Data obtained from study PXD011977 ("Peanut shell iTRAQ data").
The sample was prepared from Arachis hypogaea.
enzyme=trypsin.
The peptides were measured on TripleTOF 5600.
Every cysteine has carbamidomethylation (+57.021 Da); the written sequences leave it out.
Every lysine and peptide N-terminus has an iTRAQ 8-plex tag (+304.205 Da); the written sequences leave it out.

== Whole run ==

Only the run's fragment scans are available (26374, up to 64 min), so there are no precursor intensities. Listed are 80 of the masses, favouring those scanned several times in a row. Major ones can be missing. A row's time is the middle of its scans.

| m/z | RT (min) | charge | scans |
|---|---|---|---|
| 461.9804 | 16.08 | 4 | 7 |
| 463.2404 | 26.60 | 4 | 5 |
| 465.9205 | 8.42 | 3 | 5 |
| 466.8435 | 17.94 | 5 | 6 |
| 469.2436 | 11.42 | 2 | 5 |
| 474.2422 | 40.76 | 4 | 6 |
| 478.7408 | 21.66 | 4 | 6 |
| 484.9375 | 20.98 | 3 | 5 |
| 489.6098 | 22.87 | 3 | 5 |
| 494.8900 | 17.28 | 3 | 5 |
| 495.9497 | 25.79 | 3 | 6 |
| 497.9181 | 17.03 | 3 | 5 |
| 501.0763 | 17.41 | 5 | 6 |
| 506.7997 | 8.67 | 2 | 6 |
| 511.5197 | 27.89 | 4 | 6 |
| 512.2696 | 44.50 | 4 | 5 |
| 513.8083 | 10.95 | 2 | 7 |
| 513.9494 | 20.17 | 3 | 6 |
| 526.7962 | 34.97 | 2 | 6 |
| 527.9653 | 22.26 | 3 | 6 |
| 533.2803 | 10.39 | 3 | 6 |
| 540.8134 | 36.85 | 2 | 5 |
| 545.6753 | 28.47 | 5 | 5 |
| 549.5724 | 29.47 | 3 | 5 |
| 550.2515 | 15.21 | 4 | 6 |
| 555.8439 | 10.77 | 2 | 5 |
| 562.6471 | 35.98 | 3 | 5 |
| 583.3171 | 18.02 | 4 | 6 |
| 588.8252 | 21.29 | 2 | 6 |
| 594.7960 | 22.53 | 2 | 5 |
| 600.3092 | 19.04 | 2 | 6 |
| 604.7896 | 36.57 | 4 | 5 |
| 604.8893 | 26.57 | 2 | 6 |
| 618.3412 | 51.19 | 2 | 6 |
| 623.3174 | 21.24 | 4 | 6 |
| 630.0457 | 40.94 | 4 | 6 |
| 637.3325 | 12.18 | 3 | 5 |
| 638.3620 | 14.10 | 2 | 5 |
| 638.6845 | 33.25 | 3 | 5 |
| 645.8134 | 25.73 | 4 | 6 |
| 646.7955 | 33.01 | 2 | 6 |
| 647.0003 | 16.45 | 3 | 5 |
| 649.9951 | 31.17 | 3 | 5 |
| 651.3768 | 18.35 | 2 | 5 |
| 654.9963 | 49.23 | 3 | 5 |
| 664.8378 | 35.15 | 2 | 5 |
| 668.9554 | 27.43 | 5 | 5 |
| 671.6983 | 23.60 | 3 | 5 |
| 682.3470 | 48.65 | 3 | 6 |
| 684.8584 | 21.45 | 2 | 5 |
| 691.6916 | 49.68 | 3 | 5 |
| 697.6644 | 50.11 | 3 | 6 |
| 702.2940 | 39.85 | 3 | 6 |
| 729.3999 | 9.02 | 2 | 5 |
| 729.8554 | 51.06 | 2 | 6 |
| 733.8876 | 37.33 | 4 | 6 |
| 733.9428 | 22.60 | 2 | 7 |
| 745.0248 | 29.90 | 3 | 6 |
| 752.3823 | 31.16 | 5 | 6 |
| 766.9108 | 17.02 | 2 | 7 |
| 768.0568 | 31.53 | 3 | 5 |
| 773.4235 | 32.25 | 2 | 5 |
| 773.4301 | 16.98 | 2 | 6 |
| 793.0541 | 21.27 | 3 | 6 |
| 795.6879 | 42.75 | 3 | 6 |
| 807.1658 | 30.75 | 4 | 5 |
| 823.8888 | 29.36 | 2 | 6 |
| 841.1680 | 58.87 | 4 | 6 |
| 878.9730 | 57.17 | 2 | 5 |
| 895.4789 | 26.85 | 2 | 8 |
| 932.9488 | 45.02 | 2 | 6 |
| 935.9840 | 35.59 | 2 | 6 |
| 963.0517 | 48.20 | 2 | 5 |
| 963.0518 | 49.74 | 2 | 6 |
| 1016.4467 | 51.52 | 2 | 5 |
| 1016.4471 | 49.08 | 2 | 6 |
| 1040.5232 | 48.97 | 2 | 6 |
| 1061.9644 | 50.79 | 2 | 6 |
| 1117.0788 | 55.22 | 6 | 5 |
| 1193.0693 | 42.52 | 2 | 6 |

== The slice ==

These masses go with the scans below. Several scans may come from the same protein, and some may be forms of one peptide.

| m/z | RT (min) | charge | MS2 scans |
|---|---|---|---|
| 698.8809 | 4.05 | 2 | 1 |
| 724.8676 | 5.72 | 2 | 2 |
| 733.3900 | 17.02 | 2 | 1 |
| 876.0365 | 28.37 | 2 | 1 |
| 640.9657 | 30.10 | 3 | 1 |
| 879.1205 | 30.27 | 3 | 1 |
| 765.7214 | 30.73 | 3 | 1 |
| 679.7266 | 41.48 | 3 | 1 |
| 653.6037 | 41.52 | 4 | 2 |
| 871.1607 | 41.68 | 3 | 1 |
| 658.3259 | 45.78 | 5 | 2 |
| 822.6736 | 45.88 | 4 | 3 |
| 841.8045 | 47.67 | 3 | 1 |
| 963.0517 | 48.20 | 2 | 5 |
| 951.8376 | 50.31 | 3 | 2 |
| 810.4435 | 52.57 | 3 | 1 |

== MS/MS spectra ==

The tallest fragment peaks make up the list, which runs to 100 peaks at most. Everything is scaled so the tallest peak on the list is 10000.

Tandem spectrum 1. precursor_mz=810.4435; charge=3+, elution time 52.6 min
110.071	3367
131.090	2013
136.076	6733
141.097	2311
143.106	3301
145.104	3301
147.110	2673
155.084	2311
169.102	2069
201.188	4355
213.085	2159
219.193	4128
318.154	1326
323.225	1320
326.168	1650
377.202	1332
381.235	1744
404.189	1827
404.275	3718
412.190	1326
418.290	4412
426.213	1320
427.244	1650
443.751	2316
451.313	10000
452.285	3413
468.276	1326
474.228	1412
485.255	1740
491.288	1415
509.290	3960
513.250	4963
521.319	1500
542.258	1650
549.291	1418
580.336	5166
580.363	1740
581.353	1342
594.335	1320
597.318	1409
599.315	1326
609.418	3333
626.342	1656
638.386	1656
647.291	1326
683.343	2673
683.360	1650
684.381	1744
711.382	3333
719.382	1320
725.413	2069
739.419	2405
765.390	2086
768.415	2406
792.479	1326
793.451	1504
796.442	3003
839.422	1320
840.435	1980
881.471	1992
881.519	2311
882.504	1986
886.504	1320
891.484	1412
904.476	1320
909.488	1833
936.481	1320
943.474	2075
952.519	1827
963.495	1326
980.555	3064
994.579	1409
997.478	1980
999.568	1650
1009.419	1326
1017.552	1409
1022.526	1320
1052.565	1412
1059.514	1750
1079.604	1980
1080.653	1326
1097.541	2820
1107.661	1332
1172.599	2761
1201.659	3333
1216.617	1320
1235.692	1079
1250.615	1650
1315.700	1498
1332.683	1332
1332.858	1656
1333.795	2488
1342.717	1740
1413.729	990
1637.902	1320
Marked peaks: y6 626.342, y7 683.360, y8 796.442, y10 980.555, b1 452.285, b3 580.336, b4 711.382, b5 768.415, b6 881.471, b8 1097.541, y20-NH3^2+ 952.519, b2-H2O 491.288, b11-H2O 1332.683, imm H 110.071
Interpretation: FGAMGIDTPGVVALLGAHSVGR - fairly confident
From: Peroxidase (Ahy_A01g000803, A0A445AXI7)

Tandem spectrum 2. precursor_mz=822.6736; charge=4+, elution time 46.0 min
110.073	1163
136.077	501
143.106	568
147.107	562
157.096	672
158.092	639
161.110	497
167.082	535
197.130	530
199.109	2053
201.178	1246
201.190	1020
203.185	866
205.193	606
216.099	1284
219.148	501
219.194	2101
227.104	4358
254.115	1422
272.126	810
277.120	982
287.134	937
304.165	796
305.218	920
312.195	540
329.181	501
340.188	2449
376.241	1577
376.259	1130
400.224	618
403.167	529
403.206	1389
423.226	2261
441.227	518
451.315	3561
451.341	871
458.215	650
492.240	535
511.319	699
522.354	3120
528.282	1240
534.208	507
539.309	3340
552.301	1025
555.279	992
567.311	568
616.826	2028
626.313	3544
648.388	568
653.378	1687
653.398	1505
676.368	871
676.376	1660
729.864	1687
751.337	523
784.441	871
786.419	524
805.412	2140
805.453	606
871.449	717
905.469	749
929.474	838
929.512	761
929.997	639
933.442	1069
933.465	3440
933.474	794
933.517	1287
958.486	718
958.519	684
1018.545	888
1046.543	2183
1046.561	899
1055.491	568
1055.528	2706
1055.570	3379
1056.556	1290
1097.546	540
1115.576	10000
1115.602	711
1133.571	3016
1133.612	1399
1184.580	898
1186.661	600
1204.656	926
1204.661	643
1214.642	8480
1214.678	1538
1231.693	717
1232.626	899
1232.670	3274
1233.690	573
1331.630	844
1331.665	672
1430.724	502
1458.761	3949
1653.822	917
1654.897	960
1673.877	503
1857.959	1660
Marked peaks: y1 451.315, y2 522.354, y3 653.398, y4 784.441, y6 958.486, y7 1055.570, y7^2+ 528.282, y8 1184.580, y9 1331.665, y10 1430.724, b2 539.309, b3 676.376, b4 805.412, b4^2+ 403.206, b5 933.474, b6 1046.561, b7 1133.571, b8 1232.670, b8^2+ 616.826, b10 1458.761, b11^2+ 786.419, b14 1857.959, b14^2+ 929.474, b7-H2O 1115.576, b8-H2O 1214.642, b12-H2O 1654.897, a2 511.319, a3 648.388, a8 1204.661, int(VP) 197.130, int(PE-CO) 199.109, int(TN) 216.099, int(PE) 227.104, int(PSS-H2O) 254.115, int(PSS) 272.126, int(FE) 277.120, int(TNA) 287.134, int(QLS) 329.181, int(PEI) 340.188, int(PEITN) 555.279, int(PEITNA) 626.313, imm H 110.073, imm Y 136.077
Interpretation: AYHEQLSVPEITNAVFEPSSMMAK - confident
From: a variant or close relative of Tubulin alpha chain (Ahy_A07g033303, A0A445BU13)

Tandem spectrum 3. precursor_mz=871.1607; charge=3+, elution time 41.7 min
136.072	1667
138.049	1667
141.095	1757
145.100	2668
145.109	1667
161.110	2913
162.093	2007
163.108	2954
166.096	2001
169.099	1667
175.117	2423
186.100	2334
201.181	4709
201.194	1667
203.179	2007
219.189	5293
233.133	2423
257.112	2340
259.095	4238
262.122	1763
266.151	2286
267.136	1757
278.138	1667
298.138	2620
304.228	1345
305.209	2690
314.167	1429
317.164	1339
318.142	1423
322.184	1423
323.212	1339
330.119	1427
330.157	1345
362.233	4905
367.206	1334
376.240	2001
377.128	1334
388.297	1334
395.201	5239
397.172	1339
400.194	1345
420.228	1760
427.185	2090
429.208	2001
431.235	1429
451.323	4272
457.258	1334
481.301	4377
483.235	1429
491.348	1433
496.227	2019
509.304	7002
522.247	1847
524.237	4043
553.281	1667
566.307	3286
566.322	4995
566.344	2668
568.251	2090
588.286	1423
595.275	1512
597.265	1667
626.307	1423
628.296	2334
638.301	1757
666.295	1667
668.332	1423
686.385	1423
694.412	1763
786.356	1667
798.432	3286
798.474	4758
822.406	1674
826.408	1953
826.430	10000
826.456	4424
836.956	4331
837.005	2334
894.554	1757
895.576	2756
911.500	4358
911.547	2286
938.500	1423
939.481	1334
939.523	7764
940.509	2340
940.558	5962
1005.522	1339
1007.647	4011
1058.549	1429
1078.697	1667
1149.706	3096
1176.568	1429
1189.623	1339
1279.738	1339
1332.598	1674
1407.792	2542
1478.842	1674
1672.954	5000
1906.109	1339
Marked peaks: y1 175.117, y5 894.554, y6 1007.647, y7 1078.697, y8 1149.706, y10 1407.792, y11 1478.842, y13 1672.954, b1 362.233, b2 509.304, b3 566.322, b5 826.430, b6 939.523, a2 481.301, int(PPA) 266.151, int(PAE) 298.138, int(GPY) 318.142, int(PPAEE) 524.237, tag ion 305.209
Interpretation: GFGPYLPPAEEAAISSLKR - confident
From: Elongation factor 1-gamma (Ahy_B02g058118, A0A445ADV8)

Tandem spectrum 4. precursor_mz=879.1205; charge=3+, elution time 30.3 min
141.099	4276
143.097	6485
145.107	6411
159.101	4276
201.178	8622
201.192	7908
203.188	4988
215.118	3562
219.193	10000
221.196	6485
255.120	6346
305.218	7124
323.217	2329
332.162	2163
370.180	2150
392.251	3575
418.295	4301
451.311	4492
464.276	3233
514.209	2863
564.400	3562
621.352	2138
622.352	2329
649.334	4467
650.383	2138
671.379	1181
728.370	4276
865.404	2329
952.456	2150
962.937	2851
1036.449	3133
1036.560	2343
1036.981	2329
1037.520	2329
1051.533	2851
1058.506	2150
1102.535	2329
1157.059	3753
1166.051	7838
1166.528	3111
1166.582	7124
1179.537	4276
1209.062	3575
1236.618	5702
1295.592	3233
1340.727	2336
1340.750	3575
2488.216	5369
Marked peaks: y1 451.311, y2 564.400, y8 1340.750, y15^2+ 1058.506, b1 392.251, b3 649.334, b5 865.404, b6 952.456, b7 1051.533, b9 1295.592, b14^2+ 962.937, a3 621.352
Interpretation: SQESESVEDRETWGFLK - confident
From: Sec16 Sec23-binding domain-containing protein (Ahy_A03g016018, A0A445E1Z9)

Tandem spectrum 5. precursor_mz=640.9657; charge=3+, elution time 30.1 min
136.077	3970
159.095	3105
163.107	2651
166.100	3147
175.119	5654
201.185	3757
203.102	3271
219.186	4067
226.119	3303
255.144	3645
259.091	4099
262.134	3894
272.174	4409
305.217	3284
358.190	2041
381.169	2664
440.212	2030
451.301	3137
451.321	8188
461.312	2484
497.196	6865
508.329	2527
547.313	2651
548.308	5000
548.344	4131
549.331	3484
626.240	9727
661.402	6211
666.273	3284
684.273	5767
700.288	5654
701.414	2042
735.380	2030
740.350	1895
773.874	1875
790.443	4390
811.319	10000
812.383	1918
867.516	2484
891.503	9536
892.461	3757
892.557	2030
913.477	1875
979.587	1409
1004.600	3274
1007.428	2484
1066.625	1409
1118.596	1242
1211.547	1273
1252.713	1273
Marked peaks: no assignments
Interpretation: no peptide assigned

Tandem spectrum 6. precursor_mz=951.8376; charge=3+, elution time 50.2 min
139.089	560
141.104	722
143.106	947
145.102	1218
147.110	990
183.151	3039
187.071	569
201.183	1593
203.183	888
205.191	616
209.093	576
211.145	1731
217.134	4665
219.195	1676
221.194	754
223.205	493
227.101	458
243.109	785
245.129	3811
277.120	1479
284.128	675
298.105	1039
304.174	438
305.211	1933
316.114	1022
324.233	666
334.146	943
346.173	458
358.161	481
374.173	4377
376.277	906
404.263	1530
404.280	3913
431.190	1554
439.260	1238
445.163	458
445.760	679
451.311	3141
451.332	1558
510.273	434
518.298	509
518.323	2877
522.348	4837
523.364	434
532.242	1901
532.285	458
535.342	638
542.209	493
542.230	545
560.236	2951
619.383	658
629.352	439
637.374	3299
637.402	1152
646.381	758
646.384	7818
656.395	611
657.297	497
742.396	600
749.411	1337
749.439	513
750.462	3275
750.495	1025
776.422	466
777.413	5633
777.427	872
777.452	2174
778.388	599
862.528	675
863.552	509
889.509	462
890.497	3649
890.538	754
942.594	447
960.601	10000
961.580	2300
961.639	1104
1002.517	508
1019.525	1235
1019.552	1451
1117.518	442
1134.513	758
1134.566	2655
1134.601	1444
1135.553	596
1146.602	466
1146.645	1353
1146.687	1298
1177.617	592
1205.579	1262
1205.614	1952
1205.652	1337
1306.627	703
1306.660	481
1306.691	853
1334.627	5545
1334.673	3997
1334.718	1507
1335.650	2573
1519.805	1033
Marked peaks: y1 451.311, y2 522.348, y3 637.374, y4 750.462, y5 863.552, y6 960.601, y8 1146.687, y11 1519.805, b1 404.280, b2 518.323, b3 646.384, b4 777.427, b5 890.497, b6 1019.552, b7 1134.566, b8 1205.614, b9 1334.673, y3-H2O 619.383, y6-H2O 942.594, b3-NH3 629.352, b6-NH3 1002.517, a8 1177.617, a9 1306.660, int(EDA-H2O) 298.105, int(EDA) 316.114, int(IED) 358.161, int(MIE) 374.173, int(PFEG) 431.190, int(PFEGE) 560.236, tag ion 305.211
Interpretation: VNQMIEDAEPFEGEPLLDAK - confident
From: a variant or close relative of Elongation factor 1-gamma (Ahy_B02g058118, A0A445ADV8)

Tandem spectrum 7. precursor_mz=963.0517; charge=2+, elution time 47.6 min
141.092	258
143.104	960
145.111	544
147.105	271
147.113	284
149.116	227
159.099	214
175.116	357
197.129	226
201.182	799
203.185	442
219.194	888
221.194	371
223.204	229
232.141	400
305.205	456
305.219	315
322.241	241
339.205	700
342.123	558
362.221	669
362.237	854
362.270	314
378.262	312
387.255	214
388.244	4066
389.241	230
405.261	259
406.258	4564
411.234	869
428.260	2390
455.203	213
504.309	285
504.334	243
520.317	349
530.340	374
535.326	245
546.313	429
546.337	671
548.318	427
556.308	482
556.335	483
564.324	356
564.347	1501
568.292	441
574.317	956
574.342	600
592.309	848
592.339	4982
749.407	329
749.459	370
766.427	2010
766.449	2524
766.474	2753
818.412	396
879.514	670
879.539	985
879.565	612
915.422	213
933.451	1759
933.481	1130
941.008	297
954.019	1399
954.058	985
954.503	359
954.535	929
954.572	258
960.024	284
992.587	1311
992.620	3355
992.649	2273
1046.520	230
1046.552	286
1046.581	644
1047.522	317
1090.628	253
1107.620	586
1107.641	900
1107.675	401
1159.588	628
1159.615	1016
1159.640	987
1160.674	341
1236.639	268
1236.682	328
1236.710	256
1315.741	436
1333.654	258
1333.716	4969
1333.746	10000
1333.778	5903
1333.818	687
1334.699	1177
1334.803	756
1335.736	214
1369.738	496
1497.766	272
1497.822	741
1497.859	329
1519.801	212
Marked peaks: y1 175.116, y2 232.141, y4 428.260, y7 766.449, y8 879.539, y9 992.620, y10 1107.641, y11 1236.682, y12 1333.746, y13 1519.801, b1 406.258, b2 592.339, b5 933.451, b6 1046.552, b7 1159.640, b10 1497.822, y4-NH3 411.234, y10-NH3 1090.628, y12-H2O 1315.741, a1 378.262, a2 564.347, parent-H2O^2+ 954.019, parent-NH3^2+ 954.535, int(PV) 197.129, int(PLQPV) 535.326, int(PEDIL) 568.292
Interpretation: TWPEDILPLQPVGR - confident
From: Catalase (Ahy_A08g037744, A0A445BRP0)

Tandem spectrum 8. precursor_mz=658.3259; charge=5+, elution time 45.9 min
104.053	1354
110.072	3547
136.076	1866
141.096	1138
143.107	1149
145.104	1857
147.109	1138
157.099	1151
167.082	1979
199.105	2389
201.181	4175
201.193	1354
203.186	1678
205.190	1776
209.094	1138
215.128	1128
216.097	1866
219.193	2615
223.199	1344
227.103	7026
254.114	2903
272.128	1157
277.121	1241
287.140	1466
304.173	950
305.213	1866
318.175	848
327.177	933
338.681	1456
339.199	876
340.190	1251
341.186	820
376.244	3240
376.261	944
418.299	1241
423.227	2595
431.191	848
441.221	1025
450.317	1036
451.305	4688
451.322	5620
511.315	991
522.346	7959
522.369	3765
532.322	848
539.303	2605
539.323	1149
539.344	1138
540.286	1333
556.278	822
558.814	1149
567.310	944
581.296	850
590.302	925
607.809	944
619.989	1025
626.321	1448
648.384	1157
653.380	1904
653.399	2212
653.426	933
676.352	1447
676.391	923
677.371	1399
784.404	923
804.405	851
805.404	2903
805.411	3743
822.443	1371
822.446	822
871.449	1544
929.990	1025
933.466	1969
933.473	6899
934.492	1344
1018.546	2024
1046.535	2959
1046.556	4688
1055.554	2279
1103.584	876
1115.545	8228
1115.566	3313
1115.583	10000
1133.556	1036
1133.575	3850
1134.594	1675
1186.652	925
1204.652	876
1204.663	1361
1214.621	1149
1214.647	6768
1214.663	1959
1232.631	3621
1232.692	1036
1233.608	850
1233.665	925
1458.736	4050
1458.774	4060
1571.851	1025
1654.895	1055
Same neutral mass as scan 2, at another charge and at about the same time. Recurring here: scan 2's b5, b6, b7, b10, y1, y2, y3 and y7.
Marked peaks: y1 451.322, y2 522.346, y3 653.399, y7 1055.554, b1 376.244, b2 539.303, b4 805.411, b5 933.473, b6 1046.556, b7 1133.575, b10 1458.736, b11 1571.851, y20-NH3^2+ 1233.608, b7-H2O 1115.583, b8-H2O 1214.647, b12-H2O 1654.895, a2 511.315, a3 648.384, imm M 104.053, imm H 110.072, imm Y 136.076, tag ion 305.213
Interpretation: AYHEQLSVPEITNAVFEPSSMMAK - confident
From: a variant or close relative of Tubulin alpha chain (Ahy_A07g033303, A0A445BU13)

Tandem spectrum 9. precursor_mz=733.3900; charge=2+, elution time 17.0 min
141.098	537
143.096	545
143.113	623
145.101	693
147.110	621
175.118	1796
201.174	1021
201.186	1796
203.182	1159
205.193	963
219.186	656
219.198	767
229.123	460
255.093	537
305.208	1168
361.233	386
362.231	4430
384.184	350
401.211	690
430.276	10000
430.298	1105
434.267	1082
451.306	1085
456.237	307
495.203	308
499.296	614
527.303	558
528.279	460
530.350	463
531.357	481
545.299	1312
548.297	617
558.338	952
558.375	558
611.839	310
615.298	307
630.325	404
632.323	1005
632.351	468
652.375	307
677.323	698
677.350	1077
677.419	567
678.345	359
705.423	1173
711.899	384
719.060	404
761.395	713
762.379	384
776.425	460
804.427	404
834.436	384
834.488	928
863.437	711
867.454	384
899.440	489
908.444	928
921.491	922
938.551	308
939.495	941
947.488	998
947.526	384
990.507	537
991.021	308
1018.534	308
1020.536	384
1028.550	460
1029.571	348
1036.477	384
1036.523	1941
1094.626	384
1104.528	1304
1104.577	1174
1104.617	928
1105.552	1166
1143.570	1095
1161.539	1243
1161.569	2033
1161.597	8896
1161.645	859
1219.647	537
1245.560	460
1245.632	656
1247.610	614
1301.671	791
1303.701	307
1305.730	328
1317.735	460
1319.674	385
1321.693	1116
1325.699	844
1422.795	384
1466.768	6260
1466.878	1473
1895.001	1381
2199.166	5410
Marked peaks: y1 175.118, y4 430.276, y5 545.299, y8 908.444, y10 1104.577, b1 362.231, b4 705.423, b6 921.491, b7 1036.523, y5-NH3 528.279, y6-NH3 615.298, a3 530.350
Interpretation: GPVFESN(+0.98)AIAR - confident
From: Elongation factor 1-gamma (Ahy_B02g058118, A0A445ADV8)

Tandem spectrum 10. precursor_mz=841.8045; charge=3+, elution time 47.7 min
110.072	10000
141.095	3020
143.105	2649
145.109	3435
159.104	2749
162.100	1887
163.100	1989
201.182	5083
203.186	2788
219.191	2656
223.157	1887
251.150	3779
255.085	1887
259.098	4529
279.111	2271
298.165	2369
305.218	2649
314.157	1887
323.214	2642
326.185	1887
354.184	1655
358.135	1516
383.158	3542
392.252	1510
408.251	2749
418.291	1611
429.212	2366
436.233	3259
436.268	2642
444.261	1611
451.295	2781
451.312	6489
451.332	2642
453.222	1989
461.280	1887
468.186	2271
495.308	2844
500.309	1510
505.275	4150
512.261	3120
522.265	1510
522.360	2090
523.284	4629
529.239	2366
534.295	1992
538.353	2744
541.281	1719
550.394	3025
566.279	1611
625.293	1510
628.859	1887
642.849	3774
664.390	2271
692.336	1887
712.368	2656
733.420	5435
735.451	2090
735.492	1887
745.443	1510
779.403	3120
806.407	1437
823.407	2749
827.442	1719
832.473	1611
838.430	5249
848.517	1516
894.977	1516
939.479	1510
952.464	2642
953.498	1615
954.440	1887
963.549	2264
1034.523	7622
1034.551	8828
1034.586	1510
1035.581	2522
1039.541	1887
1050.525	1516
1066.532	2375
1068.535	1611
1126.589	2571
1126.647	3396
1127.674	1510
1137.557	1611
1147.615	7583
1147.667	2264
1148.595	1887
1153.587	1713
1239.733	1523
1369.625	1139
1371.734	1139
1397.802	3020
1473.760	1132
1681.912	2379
Marked peaks: y1 451.312, y2 550.394, y7 1126.647, y8 1239.733, y10^2+ 745.443, b2 523.284, b4 733.420, b7 1034.551, b8 1147.615, b9^2+ 642.849, b10 1397.802, b12^2+ 838.430, b13^2+ 894.977, y16-H2O^2+ 1035.581, b2-H2O 505.275, a1 408.251, int(HLYD) 529.239, imm H 110.072
Interpretation: MSPLVSDLHLYDIANVK - confident
From: malate dehydrogenase (Ahy_A10g051204, A0A445BC02)

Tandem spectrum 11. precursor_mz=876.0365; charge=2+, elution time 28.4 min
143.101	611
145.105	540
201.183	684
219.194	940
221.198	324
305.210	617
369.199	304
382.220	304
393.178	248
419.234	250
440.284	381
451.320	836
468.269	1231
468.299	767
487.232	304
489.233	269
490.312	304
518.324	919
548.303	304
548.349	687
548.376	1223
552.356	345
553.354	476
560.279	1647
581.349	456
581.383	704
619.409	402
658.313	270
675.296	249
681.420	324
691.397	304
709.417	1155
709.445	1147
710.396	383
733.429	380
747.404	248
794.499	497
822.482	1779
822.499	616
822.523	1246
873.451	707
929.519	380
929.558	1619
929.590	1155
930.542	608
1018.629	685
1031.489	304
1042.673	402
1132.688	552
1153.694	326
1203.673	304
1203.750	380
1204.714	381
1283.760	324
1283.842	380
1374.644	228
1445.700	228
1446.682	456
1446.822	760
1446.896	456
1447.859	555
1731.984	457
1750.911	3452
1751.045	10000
Marked peaks: y1 451.320, y2 548.376, y3 619.409, y6 929.558, y7 1042.673, b1 468.269, b2 581.349, b3 709.417, b4 822.499, b6 1018.629, b7 1132.688, y8-NH3 1153.694, b3-H2O 691.397, a1 440.284, a3 681.420
Interpretation: YLQIPVNAPK - leaning or YLQLPVNAPK - doubtful
From: Catalase (Ahy_A08g037744, A0A445BRP0)

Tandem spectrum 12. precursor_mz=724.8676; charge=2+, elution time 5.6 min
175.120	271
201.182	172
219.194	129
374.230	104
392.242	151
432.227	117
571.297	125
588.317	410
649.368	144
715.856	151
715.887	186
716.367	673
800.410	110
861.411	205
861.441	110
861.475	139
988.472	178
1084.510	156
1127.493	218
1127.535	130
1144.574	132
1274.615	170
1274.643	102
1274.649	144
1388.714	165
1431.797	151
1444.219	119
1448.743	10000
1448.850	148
Marked peaks: y1 175.120, y3 432.227, y4 588.317, y6 800.410, b1 392.242, b3 649.368, b5 861.441, b8 1274.643, y4-NH3 571.297, parent-H2O^2+ 715.887, parent-NH3^2+ 716.367
Interpretation: SWAPDRQER - confident
From: Catalase (Ahy_A08g037744, A0A445BRP0)

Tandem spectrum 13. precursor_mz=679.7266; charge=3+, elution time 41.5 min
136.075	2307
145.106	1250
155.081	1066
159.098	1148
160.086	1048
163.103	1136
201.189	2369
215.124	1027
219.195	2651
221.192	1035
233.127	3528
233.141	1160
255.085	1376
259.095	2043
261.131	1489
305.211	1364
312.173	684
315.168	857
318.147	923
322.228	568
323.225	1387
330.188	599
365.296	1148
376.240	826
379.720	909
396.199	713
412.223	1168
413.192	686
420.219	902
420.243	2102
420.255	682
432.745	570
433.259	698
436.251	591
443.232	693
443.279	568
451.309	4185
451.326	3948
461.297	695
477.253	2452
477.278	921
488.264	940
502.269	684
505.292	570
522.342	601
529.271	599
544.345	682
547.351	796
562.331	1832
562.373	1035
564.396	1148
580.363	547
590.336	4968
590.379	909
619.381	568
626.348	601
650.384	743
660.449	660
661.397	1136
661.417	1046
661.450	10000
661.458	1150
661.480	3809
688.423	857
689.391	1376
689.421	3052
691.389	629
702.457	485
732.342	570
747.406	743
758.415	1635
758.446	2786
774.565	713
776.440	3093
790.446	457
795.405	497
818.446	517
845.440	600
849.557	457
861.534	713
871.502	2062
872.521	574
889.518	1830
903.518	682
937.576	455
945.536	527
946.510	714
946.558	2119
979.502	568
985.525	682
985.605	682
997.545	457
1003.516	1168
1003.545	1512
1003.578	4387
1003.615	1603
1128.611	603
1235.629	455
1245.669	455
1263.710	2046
Marked peaks: y1 451.326, y2 564.396, y3 661.458, b1 420.243, b2 477.253, b3 590.336, b4 689.421, b5 776.440, b6 889.518, b7 946.558, b8 1003.578, b10 1263.710, b5-H2O 758.446, b6-H2O 871.502, b10-H2O 1245.669, a6 861.534, int(SLGG) 315.168, int(GPY) 318.147, imm Y 136.075
Interpretation: DGIVSLGGPYIPLK - confident
From: Peroxidase (Ahy_A01g000803, A0A445AXI7)

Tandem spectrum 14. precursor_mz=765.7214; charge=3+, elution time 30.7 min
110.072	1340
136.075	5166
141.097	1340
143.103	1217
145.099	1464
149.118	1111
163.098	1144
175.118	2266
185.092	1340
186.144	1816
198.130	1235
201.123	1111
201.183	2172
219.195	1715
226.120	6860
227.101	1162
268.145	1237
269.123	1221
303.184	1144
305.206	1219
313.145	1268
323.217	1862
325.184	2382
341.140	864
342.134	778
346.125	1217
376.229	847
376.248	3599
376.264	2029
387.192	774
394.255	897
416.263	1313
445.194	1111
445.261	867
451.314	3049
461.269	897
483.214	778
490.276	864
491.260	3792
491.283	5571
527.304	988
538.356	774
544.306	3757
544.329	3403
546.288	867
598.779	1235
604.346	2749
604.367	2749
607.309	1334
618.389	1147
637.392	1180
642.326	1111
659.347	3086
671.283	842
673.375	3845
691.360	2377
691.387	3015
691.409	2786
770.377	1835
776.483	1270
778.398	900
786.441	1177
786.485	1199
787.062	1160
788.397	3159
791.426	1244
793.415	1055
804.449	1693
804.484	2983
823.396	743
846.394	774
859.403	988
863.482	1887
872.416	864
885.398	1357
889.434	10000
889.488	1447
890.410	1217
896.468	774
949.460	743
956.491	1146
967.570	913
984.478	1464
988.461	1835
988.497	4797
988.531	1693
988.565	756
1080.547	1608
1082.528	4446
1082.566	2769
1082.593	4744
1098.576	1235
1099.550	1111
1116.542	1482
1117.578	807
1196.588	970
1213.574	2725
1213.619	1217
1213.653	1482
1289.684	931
Marked peaks: y1 175.118, y3 416.263, y4 544.329, y5 659.347, y6 788.397, y7 889.434, y8 988.497, y10 1213.619, y10^2+ 607.309, b1 376.248, b2 491.283, b3 604.367, b4 691.387, b5 804.484, b7 1082.566, y4-NH3 527.304, y5-NH3 642.326, y6-H2O 770.377, y7-NH3 872.416, y9-H2O 1098.576, y9-NH3 1099.550, y10-NH3 1196.588, b4-H2O 673.375, b9-H2O 1289.684, a5 776.483, int(TED) 346.125, int(VTED) 445.194, imm Y 136.075
Interpretation: AN(+0.98)LSIYDPQVTEDQIQR - confident
From: UDP-glucose 6-dehydrogenase (Ahy_A04g017558, A0A445DBF2)

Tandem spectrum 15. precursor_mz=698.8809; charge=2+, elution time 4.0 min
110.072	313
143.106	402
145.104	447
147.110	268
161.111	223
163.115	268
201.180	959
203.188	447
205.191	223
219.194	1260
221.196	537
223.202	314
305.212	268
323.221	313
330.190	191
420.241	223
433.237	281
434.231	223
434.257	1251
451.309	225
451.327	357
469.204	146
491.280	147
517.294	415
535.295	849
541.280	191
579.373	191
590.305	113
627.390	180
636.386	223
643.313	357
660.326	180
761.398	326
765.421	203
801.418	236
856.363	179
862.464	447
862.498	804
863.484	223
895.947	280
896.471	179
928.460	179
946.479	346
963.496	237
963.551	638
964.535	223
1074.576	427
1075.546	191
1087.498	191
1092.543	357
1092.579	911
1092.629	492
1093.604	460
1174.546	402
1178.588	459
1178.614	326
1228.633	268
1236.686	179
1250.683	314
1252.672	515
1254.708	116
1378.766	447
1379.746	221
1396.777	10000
Marked peaks: y1 451.309, y2 579.373, y3 636.386, y5 862.498, y6 963.551, b1 434.257, b2 535.295, b4 761.398, b6 946.479, b2-H2O 517.294, b6-H2O 928.460, tag ion 305.212
Interpretation: ETPEGQK - tentative
From: UDP-glucose 6-dehydrogenase (Ahy_A04g017558, A0A445DBF2), if the peptide is right

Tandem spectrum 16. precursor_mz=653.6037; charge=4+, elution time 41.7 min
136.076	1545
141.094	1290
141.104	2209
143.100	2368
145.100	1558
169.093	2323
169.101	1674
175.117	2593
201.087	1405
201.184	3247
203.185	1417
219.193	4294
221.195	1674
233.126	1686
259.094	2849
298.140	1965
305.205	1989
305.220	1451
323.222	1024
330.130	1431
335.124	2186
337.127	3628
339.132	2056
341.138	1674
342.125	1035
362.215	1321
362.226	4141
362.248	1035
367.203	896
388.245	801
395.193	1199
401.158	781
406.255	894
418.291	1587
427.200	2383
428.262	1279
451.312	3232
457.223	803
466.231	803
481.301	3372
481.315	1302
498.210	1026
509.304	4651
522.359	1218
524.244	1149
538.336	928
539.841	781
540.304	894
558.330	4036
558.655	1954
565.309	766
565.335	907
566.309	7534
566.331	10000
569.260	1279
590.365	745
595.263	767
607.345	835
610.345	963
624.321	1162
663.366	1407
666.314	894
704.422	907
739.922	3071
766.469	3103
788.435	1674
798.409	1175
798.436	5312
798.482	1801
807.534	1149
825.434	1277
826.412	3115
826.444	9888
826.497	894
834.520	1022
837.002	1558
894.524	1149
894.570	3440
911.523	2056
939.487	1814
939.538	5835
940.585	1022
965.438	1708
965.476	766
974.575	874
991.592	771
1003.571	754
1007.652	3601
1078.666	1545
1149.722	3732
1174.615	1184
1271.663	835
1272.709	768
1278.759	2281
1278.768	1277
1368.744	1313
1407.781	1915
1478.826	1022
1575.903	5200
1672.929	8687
Same neutral mass as scan 3, at another charge and at about the same time. Recurring here: that scan's b5, b6, y1, y5, y6, y8, y11 and y13.
Marked peaks: y1 175.117, y4 807.534, y5 894.570, y6 1007.652, y7^2+ 539.841, y8 1149.722, y9 1278.768, y10^2+ 704.422, y11 1478.826, y11^2+ 739.922, y12 1575.903, y13 1672.929, y13^3+ 558.330, b2 509.304, b3 566.331, b4 663.366, b5 826.444, b6 939.538, a2 481.301, a3 538.336, int(PAE) 298.140, int(AEE) 330.130, int(PPAE) 395.193, int(PAEEAA) 569.260, imm Y 136.076
Interpretation: GFGPYLPPAEEAAISSLKR - confident
From: Elongation factor 1-gamma (Ahy_B02g058118, A0A445ADV8)

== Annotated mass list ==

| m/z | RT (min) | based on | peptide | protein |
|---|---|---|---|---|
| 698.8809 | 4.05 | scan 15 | ETPEGQK (uncertain) | UDP-glucose 6-dehydrogenase (A0A445DBF2), if the peptide is right |
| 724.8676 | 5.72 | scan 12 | SWAPDRQER | Catalase (A0A445BRP0) |
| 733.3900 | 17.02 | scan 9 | GPVFESN(+0.98)AIAR | Elongation factor 1-gamma (A0A445ADV8) |
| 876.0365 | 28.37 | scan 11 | YLQIPVNAPK (I or L uncertain) | Catalase (A0A445BRP0) |
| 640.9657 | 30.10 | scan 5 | unknown | - |
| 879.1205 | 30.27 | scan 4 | SQESESVEDRETWGFLK | Sec16 Sec23-binding domain-containing protein (A0A445E1Z9) |
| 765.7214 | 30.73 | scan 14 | AN(+0.98)LSIYDPQVTEDQIQR | UDP-glucose 6-dehydrogenase (A0A445DBF2) |
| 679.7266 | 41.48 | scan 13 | DGIVSLGGPYIPLK | Peroxidase (A0A445AXI7) |
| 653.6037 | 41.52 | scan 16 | GFGPYLPPAEEAAISSLKR | Elongation factor 1-gamma (A0A445ADV8) |
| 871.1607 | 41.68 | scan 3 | GFGPYLPPAEEAAISSLKR | Elongation factor 1-gamma (A0A445ADV8) |
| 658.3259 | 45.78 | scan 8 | AYHEQLSVPEITNAVFEPSSMMAK | a variant or close relative of Tubulin alpha chain (A0A445BU13) |
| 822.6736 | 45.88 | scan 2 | AYHEQLSVPEITNAVFEPSSMMAK | a variant or close relative of Tubulin alpha chain (A0A445BU13) |
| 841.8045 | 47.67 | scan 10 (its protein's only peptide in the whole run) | MSPLVSDLHLYDIANVK | malate dehydrogenase (A0A445BC02) (rests on one peptide) |
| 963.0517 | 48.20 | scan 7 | TWPEDILPLQPVGR | Catalase (A0A445BRP0) |
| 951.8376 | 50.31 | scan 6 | VNQMIEDAEPFEGEPLLDAK | a variant or close relative of Elongation factor 1-gamma (A0A445ADV8) |
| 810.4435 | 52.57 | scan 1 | FGAMGIDTPGVVALLGAHSVGR | Peroxidase (A0A445AXI7) |

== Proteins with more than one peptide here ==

- Scans 1 and 13: 2 peptides of Peroxidase (Ahy_A01g000803, A0A445AXI7). These scans cover residues 134-147 and 179-200 of its 335 residues.
- Scans 3, 6, 9 and 16: 3 peptides of Elongation factor 1-gamma (Ahy_B02g058118, A0A445ADV8) or of its close relatives.
- Scans 7, 11 and 12: 3 peptides of Catalase (Ahy_A08g037744, A0A445BRP0). These scans cover residues 292-305, 359-368 and 436-444 of its 491 residues.